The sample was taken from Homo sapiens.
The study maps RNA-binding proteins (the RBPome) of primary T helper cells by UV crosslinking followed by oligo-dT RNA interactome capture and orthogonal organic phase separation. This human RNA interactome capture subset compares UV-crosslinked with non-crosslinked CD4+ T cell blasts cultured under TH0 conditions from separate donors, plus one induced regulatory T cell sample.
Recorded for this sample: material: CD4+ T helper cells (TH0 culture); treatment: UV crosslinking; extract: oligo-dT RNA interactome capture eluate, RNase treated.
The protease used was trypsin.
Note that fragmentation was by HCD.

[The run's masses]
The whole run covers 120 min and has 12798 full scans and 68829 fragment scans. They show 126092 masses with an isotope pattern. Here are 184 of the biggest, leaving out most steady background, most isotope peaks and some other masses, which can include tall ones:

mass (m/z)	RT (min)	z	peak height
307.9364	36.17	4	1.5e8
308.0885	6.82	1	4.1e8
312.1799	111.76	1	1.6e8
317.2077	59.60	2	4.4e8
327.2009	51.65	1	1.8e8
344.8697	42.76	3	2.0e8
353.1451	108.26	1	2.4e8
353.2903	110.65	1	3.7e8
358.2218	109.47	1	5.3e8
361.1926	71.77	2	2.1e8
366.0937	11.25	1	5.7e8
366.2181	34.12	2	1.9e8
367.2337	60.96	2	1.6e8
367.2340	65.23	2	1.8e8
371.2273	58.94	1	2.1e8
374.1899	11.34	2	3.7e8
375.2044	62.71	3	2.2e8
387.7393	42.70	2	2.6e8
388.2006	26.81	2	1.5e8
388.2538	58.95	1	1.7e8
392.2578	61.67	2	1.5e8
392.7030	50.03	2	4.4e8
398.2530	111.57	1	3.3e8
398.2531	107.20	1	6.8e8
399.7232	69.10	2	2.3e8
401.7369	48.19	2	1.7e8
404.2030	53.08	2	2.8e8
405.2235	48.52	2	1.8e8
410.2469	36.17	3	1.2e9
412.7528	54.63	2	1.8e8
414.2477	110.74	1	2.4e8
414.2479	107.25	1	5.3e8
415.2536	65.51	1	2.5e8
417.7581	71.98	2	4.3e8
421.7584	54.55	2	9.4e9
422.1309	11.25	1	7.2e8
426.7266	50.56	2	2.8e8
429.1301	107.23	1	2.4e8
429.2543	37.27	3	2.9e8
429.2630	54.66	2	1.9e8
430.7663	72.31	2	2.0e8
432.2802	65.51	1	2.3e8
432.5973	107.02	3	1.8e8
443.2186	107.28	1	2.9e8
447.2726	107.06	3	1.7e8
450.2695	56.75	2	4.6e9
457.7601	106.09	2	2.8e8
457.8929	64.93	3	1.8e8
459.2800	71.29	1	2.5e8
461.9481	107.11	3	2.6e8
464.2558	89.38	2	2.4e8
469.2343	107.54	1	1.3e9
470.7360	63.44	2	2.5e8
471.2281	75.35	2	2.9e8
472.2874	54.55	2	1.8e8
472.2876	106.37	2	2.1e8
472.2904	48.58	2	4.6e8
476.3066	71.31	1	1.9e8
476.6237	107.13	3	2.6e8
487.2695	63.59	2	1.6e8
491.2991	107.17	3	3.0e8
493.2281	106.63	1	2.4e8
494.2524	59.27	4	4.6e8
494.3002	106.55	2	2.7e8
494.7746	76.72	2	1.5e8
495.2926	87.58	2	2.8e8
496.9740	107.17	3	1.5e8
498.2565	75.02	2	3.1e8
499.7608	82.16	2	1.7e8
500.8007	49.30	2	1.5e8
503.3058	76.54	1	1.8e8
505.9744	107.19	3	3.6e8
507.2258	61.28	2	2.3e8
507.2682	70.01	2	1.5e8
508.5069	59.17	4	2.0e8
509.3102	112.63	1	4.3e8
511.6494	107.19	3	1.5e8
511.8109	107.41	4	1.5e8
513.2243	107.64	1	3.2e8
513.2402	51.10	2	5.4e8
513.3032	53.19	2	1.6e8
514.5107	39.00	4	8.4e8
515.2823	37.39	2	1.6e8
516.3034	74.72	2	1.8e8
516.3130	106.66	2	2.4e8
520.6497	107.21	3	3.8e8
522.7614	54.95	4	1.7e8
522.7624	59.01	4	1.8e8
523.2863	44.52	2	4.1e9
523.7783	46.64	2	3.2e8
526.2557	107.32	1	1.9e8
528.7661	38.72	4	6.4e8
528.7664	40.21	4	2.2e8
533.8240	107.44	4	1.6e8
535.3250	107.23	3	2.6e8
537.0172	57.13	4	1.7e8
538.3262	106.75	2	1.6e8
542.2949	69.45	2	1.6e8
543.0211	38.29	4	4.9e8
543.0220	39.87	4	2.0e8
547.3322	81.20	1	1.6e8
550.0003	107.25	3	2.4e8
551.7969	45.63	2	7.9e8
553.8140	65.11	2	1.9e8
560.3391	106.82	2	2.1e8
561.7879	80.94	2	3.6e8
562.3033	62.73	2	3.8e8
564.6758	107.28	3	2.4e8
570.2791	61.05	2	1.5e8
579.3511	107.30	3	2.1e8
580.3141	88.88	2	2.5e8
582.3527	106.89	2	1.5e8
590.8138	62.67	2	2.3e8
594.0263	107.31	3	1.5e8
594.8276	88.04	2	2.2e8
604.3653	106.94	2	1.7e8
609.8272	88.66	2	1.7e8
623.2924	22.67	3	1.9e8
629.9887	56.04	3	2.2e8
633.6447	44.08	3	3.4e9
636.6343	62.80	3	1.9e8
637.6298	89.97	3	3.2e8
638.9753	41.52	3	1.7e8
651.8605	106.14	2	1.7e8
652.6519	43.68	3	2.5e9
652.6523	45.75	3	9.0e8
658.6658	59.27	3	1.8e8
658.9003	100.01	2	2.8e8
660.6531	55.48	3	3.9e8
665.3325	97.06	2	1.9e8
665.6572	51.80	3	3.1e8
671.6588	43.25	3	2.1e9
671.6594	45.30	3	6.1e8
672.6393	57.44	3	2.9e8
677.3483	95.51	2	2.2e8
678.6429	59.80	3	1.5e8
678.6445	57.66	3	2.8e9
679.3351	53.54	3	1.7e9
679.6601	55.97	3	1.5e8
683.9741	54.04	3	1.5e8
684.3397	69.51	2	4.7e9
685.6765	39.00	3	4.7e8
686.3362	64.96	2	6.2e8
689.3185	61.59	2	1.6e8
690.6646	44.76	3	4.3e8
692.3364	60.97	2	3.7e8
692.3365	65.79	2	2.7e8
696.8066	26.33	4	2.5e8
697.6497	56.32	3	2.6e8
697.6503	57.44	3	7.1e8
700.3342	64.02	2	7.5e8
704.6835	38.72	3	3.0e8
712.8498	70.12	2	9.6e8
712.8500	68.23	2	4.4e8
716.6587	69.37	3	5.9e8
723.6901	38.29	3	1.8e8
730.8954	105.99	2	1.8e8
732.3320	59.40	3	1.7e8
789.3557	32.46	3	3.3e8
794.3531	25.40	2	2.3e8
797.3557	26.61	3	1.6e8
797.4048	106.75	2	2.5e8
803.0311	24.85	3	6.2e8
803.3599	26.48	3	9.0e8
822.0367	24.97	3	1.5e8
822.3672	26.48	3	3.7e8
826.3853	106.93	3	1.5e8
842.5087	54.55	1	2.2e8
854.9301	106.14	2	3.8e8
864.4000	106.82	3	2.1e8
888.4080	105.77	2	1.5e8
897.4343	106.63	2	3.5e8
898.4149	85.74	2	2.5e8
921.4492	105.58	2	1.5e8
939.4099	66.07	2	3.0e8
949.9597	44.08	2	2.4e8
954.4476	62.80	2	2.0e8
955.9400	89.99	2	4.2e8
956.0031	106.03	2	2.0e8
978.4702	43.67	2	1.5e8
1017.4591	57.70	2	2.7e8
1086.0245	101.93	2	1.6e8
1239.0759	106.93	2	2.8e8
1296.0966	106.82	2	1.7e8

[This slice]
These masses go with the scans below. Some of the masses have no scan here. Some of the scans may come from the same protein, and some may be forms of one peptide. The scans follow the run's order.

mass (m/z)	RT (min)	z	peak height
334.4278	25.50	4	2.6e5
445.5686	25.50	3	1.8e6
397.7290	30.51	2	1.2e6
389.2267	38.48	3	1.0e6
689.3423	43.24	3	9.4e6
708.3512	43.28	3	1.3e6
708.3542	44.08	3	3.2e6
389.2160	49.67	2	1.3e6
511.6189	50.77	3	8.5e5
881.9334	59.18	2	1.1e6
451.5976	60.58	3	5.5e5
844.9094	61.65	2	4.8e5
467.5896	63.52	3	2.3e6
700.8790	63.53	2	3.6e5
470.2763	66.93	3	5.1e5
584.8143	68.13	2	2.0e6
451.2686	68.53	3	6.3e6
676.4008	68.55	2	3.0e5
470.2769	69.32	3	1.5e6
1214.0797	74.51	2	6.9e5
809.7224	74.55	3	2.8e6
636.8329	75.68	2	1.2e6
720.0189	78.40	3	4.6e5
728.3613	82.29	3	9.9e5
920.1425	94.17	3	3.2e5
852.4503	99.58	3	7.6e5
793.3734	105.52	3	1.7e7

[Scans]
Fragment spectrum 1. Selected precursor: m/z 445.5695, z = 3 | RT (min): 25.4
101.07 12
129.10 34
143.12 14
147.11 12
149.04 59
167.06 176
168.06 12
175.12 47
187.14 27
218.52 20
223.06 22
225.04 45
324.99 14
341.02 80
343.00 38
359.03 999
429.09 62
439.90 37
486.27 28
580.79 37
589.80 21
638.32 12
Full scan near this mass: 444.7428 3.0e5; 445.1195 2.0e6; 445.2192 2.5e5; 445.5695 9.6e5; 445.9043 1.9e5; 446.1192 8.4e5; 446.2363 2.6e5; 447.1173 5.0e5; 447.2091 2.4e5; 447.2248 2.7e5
Matched peaks:
- imm Q, 101.07
- y1, 175.12
- precursor-NH3 3+, 439.90
- y4, 486.27
- b10 2+, 580.79
- y10 2+, 589.80
Potential peptides:
- RSFSSQRPVDR	90%
Protein: Protein PRRC2C (PRRC2C, Q9Y520)

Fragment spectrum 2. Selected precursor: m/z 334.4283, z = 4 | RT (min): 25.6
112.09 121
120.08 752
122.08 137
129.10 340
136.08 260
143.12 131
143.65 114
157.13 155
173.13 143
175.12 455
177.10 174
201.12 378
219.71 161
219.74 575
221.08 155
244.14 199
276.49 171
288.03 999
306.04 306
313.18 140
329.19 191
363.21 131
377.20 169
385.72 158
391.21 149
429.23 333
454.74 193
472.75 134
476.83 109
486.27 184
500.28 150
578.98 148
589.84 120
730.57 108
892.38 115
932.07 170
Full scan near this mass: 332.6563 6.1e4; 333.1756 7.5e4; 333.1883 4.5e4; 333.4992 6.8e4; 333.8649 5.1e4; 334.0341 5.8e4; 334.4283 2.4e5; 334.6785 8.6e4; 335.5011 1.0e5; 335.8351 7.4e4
Matched peaks:
- imm R-NH3, 112.09
- imm F, 120.08
- y1, 175.12
- b2, 244.14
- y5-NH3 2+, 313.18
- a3, 363.21
- y6-NH3 2+, 377.20
- y6 2+, 385.72
- b3, 391.21
- y7 2+, 429.23
- y8 2+, 472.75
- y4, 486.27
Potential peptides:
- RSFSSQRPVDR	99%
Protein: Protein PRRC2C (PRRC2C, Q9Y520)

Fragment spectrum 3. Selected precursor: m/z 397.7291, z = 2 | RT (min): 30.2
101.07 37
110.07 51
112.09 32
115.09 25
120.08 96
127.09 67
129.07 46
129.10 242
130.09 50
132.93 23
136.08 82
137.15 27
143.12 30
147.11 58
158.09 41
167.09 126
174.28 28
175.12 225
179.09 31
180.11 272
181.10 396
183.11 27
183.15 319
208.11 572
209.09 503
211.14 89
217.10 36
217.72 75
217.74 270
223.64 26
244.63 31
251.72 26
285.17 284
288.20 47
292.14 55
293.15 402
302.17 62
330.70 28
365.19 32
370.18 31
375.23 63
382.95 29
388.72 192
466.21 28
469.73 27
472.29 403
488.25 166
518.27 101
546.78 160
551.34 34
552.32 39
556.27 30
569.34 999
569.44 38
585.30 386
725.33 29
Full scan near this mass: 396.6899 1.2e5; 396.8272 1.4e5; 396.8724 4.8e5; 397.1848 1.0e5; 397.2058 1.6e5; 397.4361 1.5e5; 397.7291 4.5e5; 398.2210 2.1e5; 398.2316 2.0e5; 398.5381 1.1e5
Matched peaks:
- a1, 101.07
- imm R-NH3, 112.09
- y1-NH3, 158.09
- y1, 175.12
- b2-H2O, 208.11
- b2-NH3, 209.09
- y5 2+, 285.17
- y2, 288.20
- y3, 375.23
- precursor-H2O 2+, 388.72
- y4, 472.29
- y5-NH3, 552.32
- y5, 569.34
Potential peptides:
- QPPPSIR	98%
Protein: Protein PRRC2C (PRRC2C, Q9Y520)

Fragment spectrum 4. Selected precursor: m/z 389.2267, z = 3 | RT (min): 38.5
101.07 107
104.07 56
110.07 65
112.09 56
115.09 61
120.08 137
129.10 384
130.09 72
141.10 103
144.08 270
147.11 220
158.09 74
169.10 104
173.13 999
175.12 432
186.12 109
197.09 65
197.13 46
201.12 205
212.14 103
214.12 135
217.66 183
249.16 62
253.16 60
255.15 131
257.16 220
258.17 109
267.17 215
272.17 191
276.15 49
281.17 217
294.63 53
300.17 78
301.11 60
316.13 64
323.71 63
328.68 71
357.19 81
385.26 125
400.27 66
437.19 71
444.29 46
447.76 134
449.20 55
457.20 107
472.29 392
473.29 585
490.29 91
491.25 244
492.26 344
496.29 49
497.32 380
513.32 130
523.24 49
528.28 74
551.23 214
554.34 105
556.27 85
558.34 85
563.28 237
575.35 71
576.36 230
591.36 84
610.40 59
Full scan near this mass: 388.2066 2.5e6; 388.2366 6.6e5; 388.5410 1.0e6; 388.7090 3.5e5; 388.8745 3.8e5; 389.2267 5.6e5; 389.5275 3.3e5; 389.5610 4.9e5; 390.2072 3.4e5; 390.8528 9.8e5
Matched peaks:
- imm R-NH3, 112.09
- a1, 129.10
- y1-NH3, 158.09
- y1, 175.12
- a2, 186.12
- b2, 214.12
- y4 2+, 249.16
- y3, 400.27
- b4, 457.20
- y9-H2O 2+, 496.29
- y4, 497.32
- b5, 556.27
- y5, 610.40
Potential peptides:
- [Carbamidomethyl]-VGENVLPPKR	65%
- something else	35%
Protein: Protein PRRC2C (PRRC2C, Q9Y520), if the peptide is right

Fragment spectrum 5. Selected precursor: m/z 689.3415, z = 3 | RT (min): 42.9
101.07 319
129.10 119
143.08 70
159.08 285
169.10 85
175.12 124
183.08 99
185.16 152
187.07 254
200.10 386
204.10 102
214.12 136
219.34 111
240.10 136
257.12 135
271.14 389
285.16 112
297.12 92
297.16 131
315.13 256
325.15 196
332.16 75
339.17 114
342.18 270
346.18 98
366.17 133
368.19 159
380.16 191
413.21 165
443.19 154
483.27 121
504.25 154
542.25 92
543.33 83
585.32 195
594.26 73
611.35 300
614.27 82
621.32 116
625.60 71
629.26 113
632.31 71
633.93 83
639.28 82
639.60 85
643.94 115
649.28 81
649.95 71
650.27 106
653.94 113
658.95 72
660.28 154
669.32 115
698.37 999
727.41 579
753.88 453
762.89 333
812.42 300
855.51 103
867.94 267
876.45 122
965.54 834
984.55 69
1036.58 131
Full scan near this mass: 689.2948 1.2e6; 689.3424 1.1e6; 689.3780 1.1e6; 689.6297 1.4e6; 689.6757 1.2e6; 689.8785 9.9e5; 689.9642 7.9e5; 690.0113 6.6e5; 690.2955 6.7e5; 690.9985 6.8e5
Matched peaks:
- imm Q, 101.07
- a2, 159.08
- int(PA), 169.10
- y1, 175.12
- b2, 187.07
- int(QQ), 257.12
- b3-H2O, 297.12
- b3, 315.13
- b4, 443.19
- b5, 542.25
- y5, 543.33
- y11 2+, 585.32
- int(PEGQEK), 669.32
- y13 2+, 698.37
- y7, 727.41
- y14-H2O 2+, 753.88
- y14 2+, 762.89
- y15 2+, 812.42
- y8, 855.51
- y16-NH3 2+, 867.94
- y16 2+, 876.45
- y9, 984.55
Potential peptides:
- DAQQVEPEGQEKPSPATVR	99%
Protein: Protein PRRC2C (PRRC2C, Q9Y520)
Likely co-fragmented peptide: AQAAAPASVPAQAPK/2 at m/z 689.38, with b2 200.10, b3 271.14, b4 342.18, b5 413.21, y6 611.35, y10 965.54, y11 1036.58

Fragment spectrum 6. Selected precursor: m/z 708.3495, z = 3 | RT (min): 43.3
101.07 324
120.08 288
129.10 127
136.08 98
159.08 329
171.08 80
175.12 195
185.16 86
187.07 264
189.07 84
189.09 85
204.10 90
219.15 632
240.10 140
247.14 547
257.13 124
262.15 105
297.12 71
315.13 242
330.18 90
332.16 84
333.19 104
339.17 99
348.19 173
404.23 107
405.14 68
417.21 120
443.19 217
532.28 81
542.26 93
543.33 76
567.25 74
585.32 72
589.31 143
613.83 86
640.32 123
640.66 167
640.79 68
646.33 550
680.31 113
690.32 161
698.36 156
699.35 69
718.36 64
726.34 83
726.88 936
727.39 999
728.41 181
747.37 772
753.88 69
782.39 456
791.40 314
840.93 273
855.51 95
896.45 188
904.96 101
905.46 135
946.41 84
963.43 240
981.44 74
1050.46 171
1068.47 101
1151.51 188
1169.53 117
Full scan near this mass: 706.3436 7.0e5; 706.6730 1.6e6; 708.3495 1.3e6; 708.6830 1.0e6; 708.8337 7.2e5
Against scan 5, this peptide measures about 57.02 Da heavier. The peaks in common include scan 5's b2, b3, b4, b5, y1, y5 and y8. Moved by the same mass, divided by the ion's charge: that scan's y11 2+ to 613.83, y13 2+ to 726.88, y14 2+ to 791.40, y15 2+ to 840.93, y16 2+ to 904.96.
Matched peaks:
- imm Q, 101.07
- a2, 159.08
- y1, 175.12
- b2, 187.07
- b3-H2O, 297.12
- b3, 315.13
- b4, 443.19
- b5, 542.26
- y5, 543.33
- y10 2+, 585.32
- y11 2+, 613.83
- y17 3+, 646.33
- y13-NH3 2+, 718.36
- int(PEGQE[Carbamidomethyl]K), 726.34
- y13 2+, 726.88
- y14-H2O 2+, 782.39
- y14 2+, 791.40
- y15 2+, 840.93
- y8, 855.51
- y16-NH3 2+, 896.45
- y16 2+, 904.96
- y16 2+ M+1, 905.46
Potential peptides:
- DAQQVEPEGQE[Carbamidomethyl]KPSPATVR	60%
- DAQQVEPE[Carbamidomethyl]GQEKPSPATVR	10%
- something else	30%
Protein: Protein PRRC2C (PRRC2C, Q9Y520), if the peptide is right

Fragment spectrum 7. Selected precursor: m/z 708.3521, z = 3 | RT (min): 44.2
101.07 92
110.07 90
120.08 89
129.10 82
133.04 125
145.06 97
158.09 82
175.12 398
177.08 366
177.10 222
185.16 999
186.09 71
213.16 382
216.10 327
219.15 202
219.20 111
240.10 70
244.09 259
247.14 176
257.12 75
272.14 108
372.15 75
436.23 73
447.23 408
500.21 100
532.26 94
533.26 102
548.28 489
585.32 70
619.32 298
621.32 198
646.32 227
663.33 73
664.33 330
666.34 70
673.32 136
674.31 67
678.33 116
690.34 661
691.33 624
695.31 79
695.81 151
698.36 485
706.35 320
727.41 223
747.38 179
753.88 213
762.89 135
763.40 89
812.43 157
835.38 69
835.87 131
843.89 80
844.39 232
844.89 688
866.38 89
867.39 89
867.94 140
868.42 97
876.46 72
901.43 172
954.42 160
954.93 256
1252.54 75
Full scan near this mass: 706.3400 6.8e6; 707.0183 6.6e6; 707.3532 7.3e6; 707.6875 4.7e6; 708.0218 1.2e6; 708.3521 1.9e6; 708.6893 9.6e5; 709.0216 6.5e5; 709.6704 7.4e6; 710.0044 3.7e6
Matched peaks:
- imm Q, 101.07
- a1, 145.06
- y1-NH3, 158.09
- y1, 175.12
- a2, 216.10
- b2, 244.09
- b3, 372.15
- b4, 500.21
- y11 2+, 585.32
- y13 2+, 698.36
- y7, 727.41
- y14-H2O 2+, 753.88
- y14 2+, 762.89
- y15 2+, 812.43
- y16-NH3 2+, 867.94
- y16 2+, 876.46
- b8, 954.42
Potential peptides:
- D[Carbamidomethyl]AQQVEPEGQEKPSPATVR	30%
- [Carbamidomethyl]-DAQQVEPEGQEKPSPATVR	10%
- something else	60%
Protein: Protein PRRC2C (PRRC2C, Q9Y520), if the peptide is right

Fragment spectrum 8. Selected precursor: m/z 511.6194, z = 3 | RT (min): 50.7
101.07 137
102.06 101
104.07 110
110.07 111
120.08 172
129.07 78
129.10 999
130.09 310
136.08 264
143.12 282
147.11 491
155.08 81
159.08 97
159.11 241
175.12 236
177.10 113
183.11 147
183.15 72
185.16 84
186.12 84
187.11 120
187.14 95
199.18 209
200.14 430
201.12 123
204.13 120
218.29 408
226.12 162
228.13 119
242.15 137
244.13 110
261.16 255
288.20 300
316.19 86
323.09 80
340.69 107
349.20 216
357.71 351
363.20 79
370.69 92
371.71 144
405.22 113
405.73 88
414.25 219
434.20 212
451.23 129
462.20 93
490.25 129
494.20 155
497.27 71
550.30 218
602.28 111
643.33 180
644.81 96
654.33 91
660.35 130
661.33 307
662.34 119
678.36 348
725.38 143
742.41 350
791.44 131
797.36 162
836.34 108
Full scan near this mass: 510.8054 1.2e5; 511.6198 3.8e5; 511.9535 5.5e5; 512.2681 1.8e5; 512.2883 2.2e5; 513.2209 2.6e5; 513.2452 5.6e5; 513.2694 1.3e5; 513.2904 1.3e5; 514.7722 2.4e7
Matched peaks:
- imm Q, 101.07
- imm E, 102.06
- b2 2+, 129.10
- y1-NH3, 130.09
- y1, 147.11
- y3 2+, 226.12
- y2-NH3, 244.13
- y2, 261.16
- b6-NH3 2+, 363.20
- b6 2+, 371.71
- y3-NH3, 434.20
- y3, 451.23
- b4-H2O, 497.27
- y4, 550.30
- y5-NH3, 661.33
- y5, 678.36
- b6-NH3, 725.38
- b6, 742.41
- y6, 791.44
Potential peptides:
- KKEEQVIQVW[Trp->Kynurenin]NK	90%
Protein: Protein PRRC2C (PRRC2C, Q9Y520)

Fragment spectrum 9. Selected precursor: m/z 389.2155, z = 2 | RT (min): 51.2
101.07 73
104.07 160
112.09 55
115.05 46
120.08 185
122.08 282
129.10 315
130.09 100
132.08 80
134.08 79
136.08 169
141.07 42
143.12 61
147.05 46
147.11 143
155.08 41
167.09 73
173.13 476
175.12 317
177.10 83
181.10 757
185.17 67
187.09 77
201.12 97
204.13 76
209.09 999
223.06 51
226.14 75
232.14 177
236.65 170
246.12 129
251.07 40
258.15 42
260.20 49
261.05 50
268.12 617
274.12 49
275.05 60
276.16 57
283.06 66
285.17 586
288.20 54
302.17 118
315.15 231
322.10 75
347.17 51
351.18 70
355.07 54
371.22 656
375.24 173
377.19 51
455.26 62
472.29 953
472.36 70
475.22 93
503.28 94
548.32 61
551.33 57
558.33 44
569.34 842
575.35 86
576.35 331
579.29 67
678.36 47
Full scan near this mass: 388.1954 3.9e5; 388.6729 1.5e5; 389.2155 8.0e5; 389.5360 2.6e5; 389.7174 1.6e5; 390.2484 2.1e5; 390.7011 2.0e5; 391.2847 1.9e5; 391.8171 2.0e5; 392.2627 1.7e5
Relative to scan 3, the neutral mass is about 17.03 Da lighter. The peaks in common include that scan's y1, y2, y3, y4, y5 and y5 2+.
Matched peaks:
- imm Q, 101.07
- imm R-NH3, 112.09
- int(SI-CO), 173.13
- y1, 175.12
- a2, 181.10
- int(SI), 201.12
- b2, 209.09
- y4 2+, 236.65
- y5 2+, 285.17
- y2, 288.20
- y3, 375.24
- y4-NH3, 455.26
- y4, 472.29
- y5-H2O, 551.33
- y5, 569.34
Potential peptides:
- [Gln->pyro-Glu]-QPPPSIR	99%
Protein: Protein PRRC2C (PRRC2C, Q9Y520)

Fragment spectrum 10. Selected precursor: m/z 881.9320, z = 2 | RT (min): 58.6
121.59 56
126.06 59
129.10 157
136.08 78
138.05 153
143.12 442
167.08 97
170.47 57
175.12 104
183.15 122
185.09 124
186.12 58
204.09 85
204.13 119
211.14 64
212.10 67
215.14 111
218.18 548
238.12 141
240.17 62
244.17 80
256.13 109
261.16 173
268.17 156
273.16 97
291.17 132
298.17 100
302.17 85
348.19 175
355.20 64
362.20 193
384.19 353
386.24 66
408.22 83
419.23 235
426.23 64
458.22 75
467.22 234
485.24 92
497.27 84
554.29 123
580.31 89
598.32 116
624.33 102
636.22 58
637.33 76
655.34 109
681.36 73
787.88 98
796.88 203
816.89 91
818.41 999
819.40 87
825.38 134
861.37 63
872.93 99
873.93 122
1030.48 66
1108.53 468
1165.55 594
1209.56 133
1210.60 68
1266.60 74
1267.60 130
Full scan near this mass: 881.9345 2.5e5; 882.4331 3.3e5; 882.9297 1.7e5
Matched peaks:
- y1-H2O, 129.10
- imm Y, 136.08
- a1, 143.12
- y2-H2O, 186.12
- y2, 204.13
- int(PSA-H2O), 238.12
- a2, 240.17
- int(PSA), 256.13
- b2, 268.17
- y3-H2O, 273.16
- y3, 291.17
- b3, 355.20
- y4, 362.20
- int(PSAQ), 384.19
- b4-H2O, 408.22
- b4, 426.23
- int(PSAQT), 485.24
- b5, 554.29
- y6, 624.33
- b6-H2O, 637.33
- b6, 655.34
- y16-H2O 2+, 787.88
- y16 2+, 796.88
- precursor-H2O 2+, 872.93
- y11, 1108.53
- y12, 1209.56
Potential peptides:
- [Carbamidomethyl]-LPSAQTPNGTDYVASGK	70%
- something else	30%
Protein: Protein PRRC2C (PRRC2C, Q9Y520), if the peptide is right

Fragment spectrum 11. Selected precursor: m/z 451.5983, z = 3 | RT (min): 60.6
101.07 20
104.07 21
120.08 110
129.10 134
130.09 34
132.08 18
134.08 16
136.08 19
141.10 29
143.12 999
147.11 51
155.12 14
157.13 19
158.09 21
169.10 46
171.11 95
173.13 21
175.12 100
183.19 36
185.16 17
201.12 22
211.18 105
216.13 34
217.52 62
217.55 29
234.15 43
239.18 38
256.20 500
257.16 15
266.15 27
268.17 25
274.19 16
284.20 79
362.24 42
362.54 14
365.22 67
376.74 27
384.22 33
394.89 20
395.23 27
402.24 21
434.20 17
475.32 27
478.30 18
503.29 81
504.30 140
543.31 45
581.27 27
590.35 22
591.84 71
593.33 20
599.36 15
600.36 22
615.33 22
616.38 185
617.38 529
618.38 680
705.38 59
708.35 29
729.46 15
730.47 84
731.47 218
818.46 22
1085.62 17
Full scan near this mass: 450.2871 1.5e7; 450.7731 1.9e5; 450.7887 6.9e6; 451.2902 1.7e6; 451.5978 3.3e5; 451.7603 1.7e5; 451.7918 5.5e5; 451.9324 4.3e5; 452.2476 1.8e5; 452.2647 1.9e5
Matched peaks:
- y1-H2O, 129.10
- y1-NH3, 130.09
- a2, 143.12
- y1, 147.11
- b2, 171.11
- int(APP), 266.15
- b3, 268.17
- int(AVL), 284.20
- y3, 362.24
- y10 3+, 362.54
- b4, 365.22
- y11 3+, 394.89
- y11 3+ M+1, 395.23
- y4, 475.32
- int(PPAVL), 478.30
- y10 2+, 543.31
- y5, 590.35
- y11 2+, 591.84
- int(PPAVLN[Deamidated]), 593.33
- y6, 705.38
- y7, 818.46
- y10, 1085.62
Potential peptides:
- VAPPAVLN[Deamidated]DISKK	95%
Protein: Protein PRRC2C (PRRC2C, Q9Y520)

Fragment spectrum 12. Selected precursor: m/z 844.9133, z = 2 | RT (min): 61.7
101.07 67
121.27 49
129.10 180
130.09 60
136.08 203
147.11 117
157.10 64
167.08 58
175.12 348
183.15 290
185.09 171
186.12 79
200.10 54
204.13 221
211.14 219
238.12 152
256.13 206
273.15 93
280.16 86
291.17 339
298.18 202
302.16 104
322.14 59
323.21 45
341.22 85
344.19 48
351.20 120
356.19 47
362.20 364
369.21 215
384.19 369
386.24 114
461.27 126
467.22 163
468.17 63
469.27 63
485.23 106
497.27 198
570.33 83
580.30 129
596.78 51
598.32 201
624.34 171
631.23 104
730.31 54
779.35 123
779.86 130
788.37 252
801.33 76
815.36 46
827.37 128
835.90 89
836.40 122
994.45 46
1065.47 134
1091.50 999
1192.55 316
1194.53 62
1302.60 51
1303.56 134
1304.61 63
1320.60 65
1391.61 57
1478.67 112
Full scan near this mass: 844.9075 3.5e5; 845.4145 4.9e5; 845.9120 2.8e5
Matched peaks:
- imm Q, 101.07
- y1-H2O, 129.10
- y1-NH3, 130.09
- imm Y, 136.08
- y1, 147.11
- int(PS-CO), 157.10
- int(PS-H2O), 167.08
- a2, 183.15
- int(PS), 185.09
- y2-H2O, 186.12
- int(AQ), 200.10
- y2, 204.13
- b2, 211.14
- int(PSA-H2O), 238.12
- int(PSA), 256.13
- y3-H2O, 273.15
- b3-H2O, 280.16
- y3, 291.17
- b3, 298.18
- a4, 341.22
- y4-H2O, 344.19
- b4-H2O, 351.20
- y4, 362.20
- b4, 369.21
- int(PSAQ), 384.19
- y5, 461.27
- int(PN[Ammonia-loss]GTD), 468.17
- int(PSAQT), 485.23
- b5, 497.27
- a6, 570.33
- b6-H2O, 580.30
- y12 2+, 596.78
- b6, 598.32
- y6, 624.34
- y16-H2O 2+, 779.35
- y16-NH3 2+, 779.86
- y16 2+, 788.37
- precursor-H2O 2+, 835.90
- precursor-NH3 2+, 836.40
- y10, 994.45
- y11, 1091.50
- y12, 1192.55
- y13-H2O, 1302.60
- y13-NH3, 1303.56
- y13, 1320.60
- y15, 1478.67
Potential peptides:
- LPSAQTPN[Ammonia-loss]GTDYVASGK	70%
- something else	30%
Protein: Protein PRRC2C (PRRC2C, Q9Y520), if the peptide is right

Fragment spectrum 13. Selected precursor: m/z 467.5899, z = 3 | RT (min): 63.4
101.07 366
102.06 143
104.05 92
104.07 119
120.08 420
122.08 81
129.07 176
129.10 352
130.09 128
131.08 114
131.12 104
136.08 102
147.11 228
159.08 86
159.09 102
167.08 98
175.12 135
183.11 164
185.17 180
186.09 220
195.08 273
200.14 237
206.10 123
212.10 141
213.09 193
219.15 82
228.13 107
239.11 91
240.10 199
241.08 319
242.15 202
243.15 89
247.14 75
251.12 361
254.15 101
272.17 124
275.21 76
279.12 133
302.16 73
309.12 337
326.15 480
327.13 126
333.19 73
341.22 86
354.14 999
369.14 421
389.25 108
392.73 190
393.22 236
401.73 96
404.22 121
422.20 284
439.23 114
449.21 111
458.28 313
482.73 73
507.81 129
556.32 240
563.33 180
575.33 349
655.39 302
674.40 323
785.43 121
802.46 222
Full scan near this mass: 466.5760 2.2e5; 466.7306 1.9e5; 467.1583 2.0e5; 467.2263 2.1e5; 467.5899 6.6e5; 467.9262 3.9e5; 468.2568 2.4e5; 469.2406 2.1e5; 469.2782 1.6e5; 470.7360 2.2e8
Matched peaks:
- imm Q, 101.07
- a1, 102.06
- y1-H2O, 129.10
- y1-NH3, 130.09
- y1, 147.11
- imm W, 159.09
- b2-H2O, 241.08
- y2, 275.21
- int(QVI), 341.22
- b3-H2O, 369.14
- y3, 389.25
- y6-NH3 2+, 393.22
- y6 2+, 401.73
- y7 2+, 458.28
- y8 2+, 507.81
- y9-NH3 2+, 563.33
- y4, 575.33
- y5, 674.40
- y6-NH3, 785.43
- y6, 802.46
Potential peptides:
- EEQVIQVWNKK	99%
Protein: Protein PRRC2C (PRRC2C, Q9Y520)

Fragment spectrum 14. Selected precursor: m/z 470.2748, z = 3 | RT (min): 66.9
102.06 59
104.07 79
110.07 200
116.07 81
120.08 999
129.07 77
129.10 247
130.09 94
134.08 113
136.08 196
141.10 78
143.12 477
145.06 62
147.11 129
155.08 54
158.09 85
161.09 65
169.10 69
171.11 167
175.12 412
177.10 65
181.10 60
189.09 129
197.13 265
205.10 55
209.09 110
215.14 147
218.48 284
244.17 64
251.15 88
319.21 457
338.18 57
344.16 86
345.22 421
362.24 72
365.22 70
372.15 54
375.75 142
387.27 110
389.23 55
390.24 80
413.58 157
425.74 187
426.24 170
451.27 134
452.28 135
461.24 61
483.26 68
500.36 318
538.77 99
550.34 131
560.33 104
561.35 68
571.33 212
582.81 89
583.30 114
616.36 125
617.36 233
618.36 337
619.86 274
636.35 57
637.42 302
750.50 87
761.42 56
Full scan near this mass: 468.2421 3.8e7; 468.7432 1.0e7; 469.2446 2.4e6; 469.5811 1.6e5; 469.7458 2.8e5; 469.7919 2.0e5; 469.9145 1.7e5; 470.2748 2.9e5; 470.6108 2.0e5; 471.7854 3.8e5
Against scan 11, this peptide measures about 56.03 Da heavier. Shared peaks include scan 11's b2, b4, y1 and y3. Moved by the same mass, divided by the ion's charge: that scan's y6 to 761.42, y10 2+ to 571.33, y11 2+ to 619.86, y11 3+ to 413.58.
Matched peaks:
- y1-H2O, 129.10
- y1-NH3, 130.09
- a2, 143.12
- y1, 147.11
- b2, 171.11
- y3, 362.24
- b4, 365.22
- y11 3+, 413.58
- y10 2+, 571.33
- y11 2+, 619.86
- y6, 761.42
Potential peptides:
- VAPPAVLND[Carbamidomethyl]ISKK	70%
- something else	30%
Protein: Protein PRRC2C (PRRC2C, Q9Y520), if the peptide is right

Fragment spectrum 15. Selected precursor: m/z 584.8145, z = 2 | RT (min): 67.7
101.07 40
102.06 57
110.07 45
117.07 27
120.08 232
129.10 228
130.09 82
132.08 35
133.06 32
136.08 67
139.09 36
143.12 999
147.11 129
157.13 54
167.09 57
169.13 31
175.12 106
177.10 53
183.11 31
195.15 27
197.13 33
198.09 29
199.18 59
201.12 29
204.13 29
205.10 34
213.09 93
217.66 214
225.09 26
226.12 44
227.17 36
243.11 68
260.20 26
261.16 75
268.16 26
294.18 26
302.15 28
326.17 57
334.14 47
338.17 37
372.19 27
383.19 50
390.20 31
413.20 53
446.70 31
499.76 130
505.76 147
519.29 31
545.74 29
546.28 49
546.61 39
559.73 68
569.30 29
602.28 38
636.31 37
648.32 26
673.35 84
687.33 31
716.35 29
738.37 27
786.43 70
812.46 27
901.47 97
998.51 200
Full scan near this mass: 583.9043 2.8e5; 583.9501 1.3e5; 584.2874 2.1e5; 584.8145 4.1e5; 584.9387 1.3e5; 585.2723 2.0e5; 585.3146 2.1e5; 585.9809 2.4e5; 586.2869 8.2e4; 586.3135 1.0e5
Matched peaks:
- imm E, 102.06
- y1-H2O, 129.10
- y1-NH3, 130.09
- a1, 143.12
- y1, 147.11
- int(PV-CO), 169.13
- int(LS-H2O), 183.11
- int(PV), 197.13
- int(LS), 201.12
- int(PD), 213.09
- y2, 261.16
- b2, 268.16
- int(PDL), 326.17
- y3-H2O, 372.19
- b3, 383.19
- y3, 390.20
- int(PDLS), 413.20
- y9 2+, 499.76
- y5-NH3, 569.30
- y6, 673.35
- y7, 786.43
- y8, 901.47
- y9, 998.51
Potential peptides:
- [Carbamidomethyl]-LPDLSPVENK	90%
Protein: Protein PRRC2C (PRRC2C, Q9Y520)

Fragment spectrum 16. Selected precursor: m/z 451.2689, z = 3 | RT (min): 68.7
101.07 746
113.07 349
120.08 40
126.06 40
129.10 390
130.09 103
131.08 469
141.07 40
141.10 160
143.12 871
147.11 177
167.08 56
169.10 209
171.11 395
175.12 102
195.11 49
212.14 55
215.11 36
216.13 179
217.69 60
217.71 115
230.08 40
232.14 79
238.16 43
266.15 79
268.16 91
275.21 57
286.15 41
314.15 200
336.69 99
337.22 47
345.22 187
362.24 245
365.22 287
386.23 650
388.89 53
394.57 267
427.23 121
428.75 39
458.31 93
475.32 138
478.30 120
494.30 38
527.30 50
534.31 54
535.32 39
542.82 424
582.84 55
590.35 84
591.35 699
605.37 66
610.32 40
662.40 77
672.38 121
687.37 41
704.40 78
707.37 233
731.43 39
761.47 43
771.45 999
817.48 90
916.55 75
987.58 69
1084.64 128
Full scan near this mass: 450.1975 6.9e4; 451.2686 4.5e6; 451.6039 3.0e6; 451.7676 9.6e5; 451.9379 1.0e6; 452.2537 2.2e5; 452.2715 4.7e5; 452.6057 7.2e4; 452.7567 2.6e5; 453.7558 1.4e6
Relative to scan 11, the neutral mass is about 0.99 Da lighter. Shared peaks include scan 11's b2, b3, b4, y1, y3, y4 and y5. Moved by the same mass, divided by the ion's charge: that scan's y6 to 704.40, y7 to 817.48, y10 to 1084.64, y10 2+ to 542.82, y11 2+ to 591.35.
Matched peaks:
- y1-H2O, 129.10
- y1-NH3, 130.09
- a2, 143.12
- y1, 147.11
- b2, 171.11
- y4 2+, 238.16
- int(APP), 266.15
- b3, 268.16
- y2, 275.21
- a4, 337.22
- y3, 362.24
- b4, 365.22
- y11 3+, 394.57
- y4, 475.32
- int(PPAVL), 478.30
- y9 2+, 494.30
- y10-NH3 2+, 534.31
- b6, 535.32
- y10 2+, 542.82
- y5, 590.35
- y11 2+, 591.35
- int(PAVLND), 610.32
- y6-NH3, 687.37
- y6, 704.40
- y7, 817.48
- y8, 916.55
- y9, 987.58
- y10, 1084.64
Potential peptides:
- VAPPAVLNDISKK	99%
Protein: Protein PRRC2C (PRRC2C, Q9Y520)

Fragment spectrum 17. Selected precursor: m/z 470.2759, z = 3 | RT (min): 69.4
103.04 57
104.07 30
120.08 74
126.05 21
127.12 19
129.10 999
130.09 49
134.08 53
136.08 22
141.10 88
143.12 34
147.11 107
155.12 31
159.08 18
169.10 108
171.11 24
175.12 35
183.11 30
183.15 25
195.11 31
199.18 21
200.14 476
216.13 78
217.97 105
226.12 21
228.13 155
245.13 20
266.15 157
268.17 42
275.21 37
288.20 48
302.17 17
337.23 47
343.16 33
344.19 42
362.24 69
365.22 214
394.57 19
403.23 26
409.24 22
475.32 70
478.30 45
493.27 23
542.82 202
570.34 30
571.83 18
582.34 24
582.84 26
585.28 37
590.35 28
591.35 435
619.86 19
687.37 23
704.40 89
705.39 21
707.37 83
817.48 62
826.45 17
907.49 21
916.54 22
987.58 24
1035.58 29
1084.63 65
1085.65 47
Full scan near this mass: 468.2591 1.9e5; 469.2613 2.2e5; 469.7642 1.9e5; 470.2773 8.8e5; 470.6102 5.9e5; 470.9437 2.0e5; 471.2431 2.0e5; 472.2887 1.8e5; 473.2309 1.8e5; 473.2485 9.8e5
Relative to scan 16, the neutral mass is about 57.02 Da heavier. Recurring here: scan 16's y6, y7, y8, y9, y10, y10 2+, y11 2+ and y11 3+. Moved by the same mass: scan 16's b2 to 228.13.
Matched peaks:
- a1, 129.10
- y1-NH3, 130.09
- int(AP-CO), 141.10
- int(AV-CO), 143.12
- y1, 147.11
- int(AP), 169.10
- int(AV), 171.11
- int(PP), 195.11
- a2, 200.14
- int(SK), 216.13
- b2, 228.13
- int(APP), 266.15
- int(PAV), 268.17
- y2, 275.21
- int(LND), 343.16
- y3, 362.24
- int(PPAV), 365.22
- y11 3+, 394.57
- y7 2+, 409.24
- y4, 475.32
- int(PPAVL), 478.30
- b5, 493.27
- y10 2+, 542.82
- y11-H2O 2+, 582.34
- y11-NH3 2+, 582.84
- y5, 590.35
- y11 2+, 591.35
- y6-NH3, 687.37
- y6, 704.40
- y7, 817.48
- y8, 916.54
- y9, 987.58
- y10, 1084.63
Potential peptides:
- [Carbamidomethyl]-VAPPAVLNDISKK	65%
- something else	35%
Protein: Protein PRRC2C (PRRC2C, Q9Y520), if the peptide is right

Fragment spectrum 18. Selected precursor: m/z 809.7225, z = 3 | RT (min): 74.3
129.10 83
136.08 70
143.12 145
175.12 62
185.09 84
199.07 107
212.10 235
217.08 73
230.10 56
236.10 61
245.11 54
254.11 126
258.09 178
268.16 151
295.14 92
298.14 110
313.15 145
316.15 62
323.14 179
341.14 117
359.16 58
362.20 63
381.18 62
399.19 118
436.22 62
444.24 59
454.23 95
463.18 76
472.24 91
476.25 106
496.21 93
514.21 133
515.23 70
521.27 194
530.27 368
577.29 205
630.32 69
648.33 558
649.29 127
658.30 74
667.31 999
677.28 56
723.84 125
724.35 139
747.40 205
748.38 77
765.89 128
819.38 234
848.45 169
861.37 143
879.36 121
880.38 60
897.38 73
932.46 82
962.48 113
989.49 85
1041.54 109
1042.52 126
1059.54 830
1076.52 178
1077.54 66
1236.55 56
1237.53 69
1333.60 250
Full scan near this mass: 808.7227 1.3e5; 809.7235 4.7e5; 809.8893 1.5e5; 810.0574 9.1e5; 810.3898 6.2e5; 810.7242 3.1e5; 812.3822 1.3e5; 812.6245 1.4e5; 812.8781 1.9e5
Matched peaks:
- y1-H2O, 129.10
- imm Y, 136.08
- int(PS), 185.09
- b2-H2O, 199.07
- int(PN), 212.10
- b2, 217.08
- int(PNT-H2O), 295.14
- b3-H2O, 298.14
- int(PNT), 313.15
- b3, 316.15
- int(PSSS), 359.16
- y3, 362.20
- b4-H2O, 399.19
- int(PSSSL), 472.24
- y4, 476.25
- b5-H2O, 514.21
- y10-H2O 2+, 521.27
- y10 2+, 530.27
- y5, 577.29
- y6-H2O, 630.32
- y6, 648.33
- b6-H2O, 677.28
- y7, 747.40
- y15 2+, 765.89
- y8, 848.45
- b8-H2O, 879.36
- b8, 897.38
- y9, 962.48
- y10-H2O, 1041.54
- y10-NH3, 1042.52
- y10, 1059.54
- b12-H2O, 1237.53
Potential peptides:
- ESVTDYTTPSSSLPNTVATNNTK	99%
Protein: Protein PRRC2C (PRRC2C, Q9Y520)

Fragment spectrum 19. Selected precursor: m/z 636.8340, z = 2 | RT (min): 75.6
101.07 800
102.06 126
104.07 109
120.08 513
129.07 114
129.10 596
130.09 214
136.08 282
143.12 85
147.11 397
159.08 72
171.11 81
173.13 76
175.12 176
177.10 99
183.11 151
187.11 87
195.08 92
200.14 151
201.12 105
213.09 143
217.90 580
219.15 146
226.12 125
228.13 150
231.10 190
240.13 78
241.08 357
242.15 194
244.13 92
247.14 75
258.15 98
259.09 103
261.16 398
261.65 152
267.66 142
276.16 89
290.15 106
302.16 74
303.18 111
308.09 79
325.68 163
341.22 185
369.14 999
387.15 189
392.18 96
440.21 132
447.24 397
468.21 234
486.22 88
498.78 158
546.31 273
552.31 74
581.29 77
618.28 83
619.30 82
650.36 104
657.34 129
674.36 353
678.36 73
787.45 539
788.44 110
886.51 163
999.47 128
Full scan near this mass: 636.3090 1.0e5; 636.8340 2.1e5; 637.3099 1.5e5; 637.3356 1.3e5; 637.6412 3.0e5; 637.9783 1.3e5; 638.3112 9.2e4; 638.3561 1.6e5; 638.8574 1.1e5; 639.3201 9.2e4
Relative to scan 13, this peptide measures about 128.09 Da lighter. The peaks in common include scan 13's y1. Moved by the same mass: that scan's y3 to 261.16 (y2 here), y4 to 447.24 (y3 here), y5 to 546.31 (y4 here), y6 to 674.36 (y5 here).
Matched peaks:
- imm Q, 101.07
- a1, 102.06
- y1-H2O, 129.10
- y1-NH3, 130.09
- y1, 147.11
- int(QV-CO), 200.14
- int(QV), 228.13
- a2, 231.10
- b2-H2O, 241.08
- int(IQ), 242.15
- y2-NH3, 244.13
- b2, 259.09
- y2, 261.16
- int(QVI), 341.22
- b3-H2O, 369.14
- b3, 387.15
- y3, 447.24
- b4-H2O, 468.21
- b4, 486.22
- y4, 546.31
- b5-H2O, 581.29
- y5-NH3, 657.34
- y5, 674.36
- y6, 787.45
- y7, 886.51
Potential peptides:
- EEQVIQVWNK	99%
Protein: Protein PRRC2C (PRRC2C, Q9Y520)

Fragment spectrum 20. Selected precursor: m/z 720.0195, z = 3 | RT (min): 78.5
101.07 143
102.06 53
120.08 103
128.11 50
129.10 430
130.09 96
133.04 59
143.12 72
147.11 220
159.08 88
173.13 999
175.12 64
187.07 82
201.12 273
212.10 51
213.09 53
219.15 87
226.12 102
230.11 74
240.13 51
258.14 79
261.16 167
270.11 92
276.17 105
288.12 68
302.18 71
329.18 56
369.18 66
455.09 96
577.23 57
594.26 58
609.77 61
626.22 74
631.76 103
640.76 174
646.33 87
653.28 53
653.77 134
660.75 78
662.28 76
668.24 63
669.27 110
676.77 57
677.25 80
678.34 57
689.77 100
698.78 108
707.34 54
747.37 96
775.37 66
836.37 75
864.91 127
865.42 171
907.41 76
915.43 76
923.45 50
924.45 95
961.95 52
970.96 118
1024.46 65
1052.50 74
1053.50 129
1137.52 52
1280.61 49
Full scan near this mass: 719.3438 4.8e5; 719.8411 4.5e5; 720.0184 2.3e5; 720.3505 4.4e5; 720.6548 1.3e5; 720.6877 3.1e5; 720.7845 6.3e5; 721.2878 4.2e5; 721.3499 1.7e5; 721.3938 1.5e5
Matched peaks:
- imm Q, 101.07
- imm E, 102.06
- y1-H2O, 129.10
- y1-NH3, 130.09
- y1, 147.11
- a2, 173.13
- b2, 201.12
- y2, 261.16
- b3, 329.18
- y4-NH3, 577.23
- y4, 594.26
- y5, 707.34
- y6, 836.37
- y15 2+, 864.91
- y15 2+ M+1, 865.42
- y7, 907.41
- y16 2+, 915.43
- y17-NH3 2+, 970.96
Potential peptides:
- SIQTPQSHGTLTAELW[Dioxidation]DNK	85%
- something else	15%
Protein: Protein PRRC2C (PRRC2C, Q9Y520)

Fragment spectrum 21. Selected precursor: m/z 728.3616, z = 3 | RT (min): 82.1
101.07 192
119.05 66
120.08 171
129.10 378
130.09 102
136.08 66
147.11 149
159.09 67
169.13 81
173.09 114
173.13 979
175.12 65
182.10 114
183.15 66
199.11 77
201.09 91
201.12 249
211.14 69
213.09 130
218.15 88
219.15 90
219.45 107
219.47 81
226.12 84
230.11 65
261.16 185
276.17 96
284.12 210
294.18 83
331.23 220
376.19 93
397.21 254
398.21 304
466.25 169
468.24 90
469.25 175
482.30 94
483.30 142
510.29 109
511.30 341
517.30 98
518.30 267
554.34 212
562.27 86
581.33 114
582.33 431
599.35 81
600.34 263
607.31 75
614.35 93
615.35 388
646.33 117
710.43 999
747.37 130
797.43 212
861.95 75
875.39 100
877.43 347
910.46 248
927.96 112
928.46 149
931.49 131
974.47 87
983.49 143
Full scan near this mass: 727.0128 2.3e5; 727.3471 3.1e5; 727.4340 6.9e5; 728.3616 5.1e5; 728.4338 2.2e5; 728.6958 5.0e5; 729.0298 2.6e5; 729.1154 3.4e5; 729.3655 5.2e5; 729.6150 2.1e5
Matched peaks:
- imm Q, 101.07
- y1-H2O, 129.10
- y1-NH3, 130.09
- y1, 147.11
- imm W, 159.09
- a2, 173.13
- b2, 201.12
- y2, 261.16
- y3, 376.19
- y4, 562.27
- y15 2+, 877.43
- y16 2+, 927.96
- y16 2+ M+1, 928.46
Potential peptides:
- SIQTPQSH[Carbamidomethyl]GTLTAELWDNK	25%
- SIQTPQSHGTLTAE[Carbamidomethyl]LWDNK	10%
- something else	65%
Protein: Protein PRRC2C (PRRC2C, Q9Y520), if the peptide is right

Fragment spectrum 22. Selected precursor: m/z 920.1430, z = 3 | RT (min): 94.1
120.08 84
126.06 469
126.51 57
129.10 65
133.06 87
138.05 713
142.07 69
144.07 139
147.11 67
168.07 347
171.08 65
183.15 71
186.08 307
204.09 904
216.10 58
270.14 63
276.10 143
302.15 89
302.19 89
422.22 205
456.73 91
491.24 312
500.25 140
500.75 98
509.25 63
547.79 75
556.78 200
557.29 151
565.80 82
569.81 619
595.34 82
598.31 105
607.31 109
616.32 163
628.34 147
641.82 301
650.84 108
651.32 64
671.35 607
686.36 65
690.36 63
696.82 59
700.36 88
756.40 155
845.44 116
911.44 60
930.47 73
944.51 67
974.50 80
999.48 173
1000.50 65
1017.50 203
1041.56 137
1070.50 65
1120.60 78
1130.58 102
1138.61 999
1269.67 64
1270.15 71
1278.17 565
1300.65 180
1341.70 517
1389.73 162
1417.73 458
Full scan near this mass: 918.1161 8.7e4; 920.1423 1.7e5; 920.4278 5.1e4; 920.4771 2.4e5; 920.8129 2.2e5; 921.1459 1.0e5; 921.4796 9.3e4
Matched peaks:
- imm F, 120.08
- y1-H2O, 129.10
- HexNAc fragment, 138.05
- HexNAc fragment, 144.07
- y1, 147.11
- HexNAc-2H2O, 168.07
- HexNAc-H2O, 186.08
- HexNAc, 204.09
- int(QS), 216.10
- b7 2+, 422.22
- b8-H2O 2+, 456.73
- b9-H2O 2+, 500.25
- b9-NH3 2+, 500.75
- b9 2+, 509.25
- b10-H2O 2+, 556.78
- b10 2+, 565.80
- y10 2+, 569.81
- y5, 595.34
- b11-H2O 2+, 607.31
- b11 2+, 616.32
- b5, 628.34
- b12-H2O 2+, 650.84
- b12-NH3 2+, 651.32
- b13-H2O 2+, 700.36
- b6, 756.40
- b8, 930.47
- y8, 944.51
- b9-H2O, 999.48
- b9, 1017.50
- y9, 1041.56
- y10-H2O, 1120.60
- b10, 1130.58
- y10, 1138.61
- Y0 2+, 1278.17
- b12-H2O, 1300.65
- a13, 1389.73
- b13, 1417.73
Potential peptides:
- RETIQQSSSLTSVPPTTFSLTFK with O-linked sugar of composition HexNAc1 (+203.079 Da) (unlocalised)	90%
Protein: Protein PRRC2C (PRRC2C, Q9Y520)

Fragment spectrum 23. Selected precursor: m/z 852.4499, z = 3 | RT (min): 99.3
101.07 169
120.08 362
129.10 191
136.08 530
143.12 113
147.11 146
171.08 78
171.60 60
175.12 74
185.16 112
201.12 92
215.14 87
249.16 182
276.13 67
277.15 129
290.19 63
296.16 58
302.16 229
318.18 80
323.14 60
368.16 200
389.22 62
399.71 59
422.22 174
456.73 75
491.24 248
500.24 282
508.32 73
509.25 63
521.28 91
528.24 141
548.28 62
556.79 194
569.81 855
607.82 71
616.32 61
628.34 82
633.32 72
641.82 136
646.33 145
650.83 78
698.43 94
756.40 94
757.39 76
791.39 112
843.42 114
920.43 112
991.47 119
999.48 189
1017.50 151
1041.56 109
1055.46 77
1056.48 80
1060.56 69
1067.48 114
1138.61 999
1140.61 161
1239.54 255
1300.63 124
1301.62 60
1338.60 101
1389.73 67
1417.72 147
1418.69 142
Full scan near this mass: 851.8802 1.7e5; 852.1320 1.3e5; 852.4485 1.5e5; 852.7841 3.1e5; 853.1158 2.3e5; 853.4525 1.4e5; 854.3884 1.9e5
Matched peaks:
- imm Q, 101.07
- imm F, 120.08
- y1-H2O, 129.10
- y1, 147.11
- int(SL), 201.12
- int(TI), 215.14
- y2-NH3, 277.15
- int(PPT), 296.16
- b7 2+, 422.22
- b8-H2O 2+, 456.73
- b9-H2O 2+, 500.24
- y4, 508.32
- b9 2+, 509.25
- y9 2+, 521.28
- b10-H2O 2+, 556.79
- y10 2+, 569.81
- b11 2+, 616.32
- b5, 628.34
- b12-H2O 2+, 650.83
- b6, 756.40
- b9-H2O, 999.48
- b9, 1017.50
- y9, 1041.56
- y10, 1138.61
- a13, 1389.73
- b13, 1417.72
Potential peptides:
- RETIQQSSSLTSVPPTTFSLTFK	90%
Protein: Protein PRRC2C (PRRC2C, Q9Y520)

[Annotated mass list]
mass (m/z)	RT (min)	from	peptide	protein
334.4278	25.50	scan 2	RSFSSQRPVDR	PRRC2C
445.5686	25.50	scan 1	RSFSSQRPVDR	PRRC2C
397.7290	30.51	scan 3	QPPPSIR	PRRC2C
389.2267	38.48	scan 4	[Carbamidomethyl]-VGENVLPPKR (uncertain)	PRRC2C, if the peptide is right
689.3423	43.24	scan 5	DAQQVEPEGQEKPSPATVR	PRRC2C
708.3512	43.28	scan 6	DAQQVEPEGQE[Carbamidomethyl]KPSPATVR (uncertain)	PRRC2C, if the peptide is right
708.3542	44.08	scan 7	D[Carbamidomethyl]AQQVEPEGQEKPSPATVR (only a guess)	PRRC2C, if the peptide is right
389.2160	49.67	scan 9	[Gln->pyro-Glu]-QPPPSIR	PRRC2C
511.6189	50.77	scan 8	KKEEQVIQVW[Trp->Kynurenin]NK	PRRC2C
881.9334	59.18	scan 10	[Carbamidomethyl]-LPSAQTPNGTDYVASGK (uncertain)	PRRC2C, if the peptide is right
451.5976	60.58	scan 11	VAPPAVLN[Deamidated]DISKK	PRRC2C
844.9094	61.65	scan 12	LPSAQTPN[Ammonia-loss]GTDYVASGK (uncertain)	PRRC2C, if the peptide is right
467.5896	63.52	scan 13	EEQVIQVWNKK	PRRC2C
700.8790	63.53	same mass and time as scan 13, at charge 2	EEQVIQVWNKK	PRRC2C
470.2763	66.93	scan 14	VAPPAVLND[Carbamidomethyl]ISKK (uncertain)	PRRC2C, if the peptide is right
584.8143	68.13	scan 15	[Carbamidomethyl]-LPDLSPVENK	PRRC2C
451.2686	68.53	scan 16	VAPPAVLNDISKK	PRRC2C
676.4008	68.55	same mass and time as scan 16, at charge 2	VAPPAVLNDISKK	PRRC2C
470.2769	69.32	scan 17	[Carbamidomethyl]-VAPPAVLNDISKK (uncertain)	PRRC2C, if the peptide is right
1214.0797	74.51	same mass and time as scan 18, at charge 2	ESVTDYTTPSSSLPNTVATNNTK	PRRC2C
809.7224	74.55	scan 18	ESVTDYTTPSSSLPNTVATNNTK	PRRC2C
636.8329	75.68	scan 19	EEQVIQVWNK	PRRC2C
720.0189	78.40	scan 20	SIQTPQSHGTLTAELW[Dioxidation]DNK	PRRC2C
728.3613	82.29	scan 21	SIQTPQSH[Carbamidomethyl]GTLTAELWDNK (only a guess)	PRRC2C, if the peptide is right
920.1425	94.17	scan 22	RETIQQSSSLTSVPPTTFSLTFK + O-linked sugar of composition HexNAc1 (+203.079 Da) (site open)	PRRC2C
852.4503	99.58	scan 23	RETIQQSSSLTSVPPTTFSLTFK	PRRC2C
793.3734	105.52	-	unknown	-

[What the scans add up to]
- Scans 1, 2, 3, 5, 8, 9, 11, 13, 15, 16, 18, 19, 20, 22 and 23: 11 peptides of Protein PRRC2C (PRRC2C, Q9Y520). These scans cover residues 1541-1551, 1700-1712, 1953-1959, 1977-2008, 2101-2110, 2130-2148, 2185-2207 and 2227-2249 of its 2896 residues. Scans 4, 6, 7, 10, 12, 14, 17 and 21 may belong here too.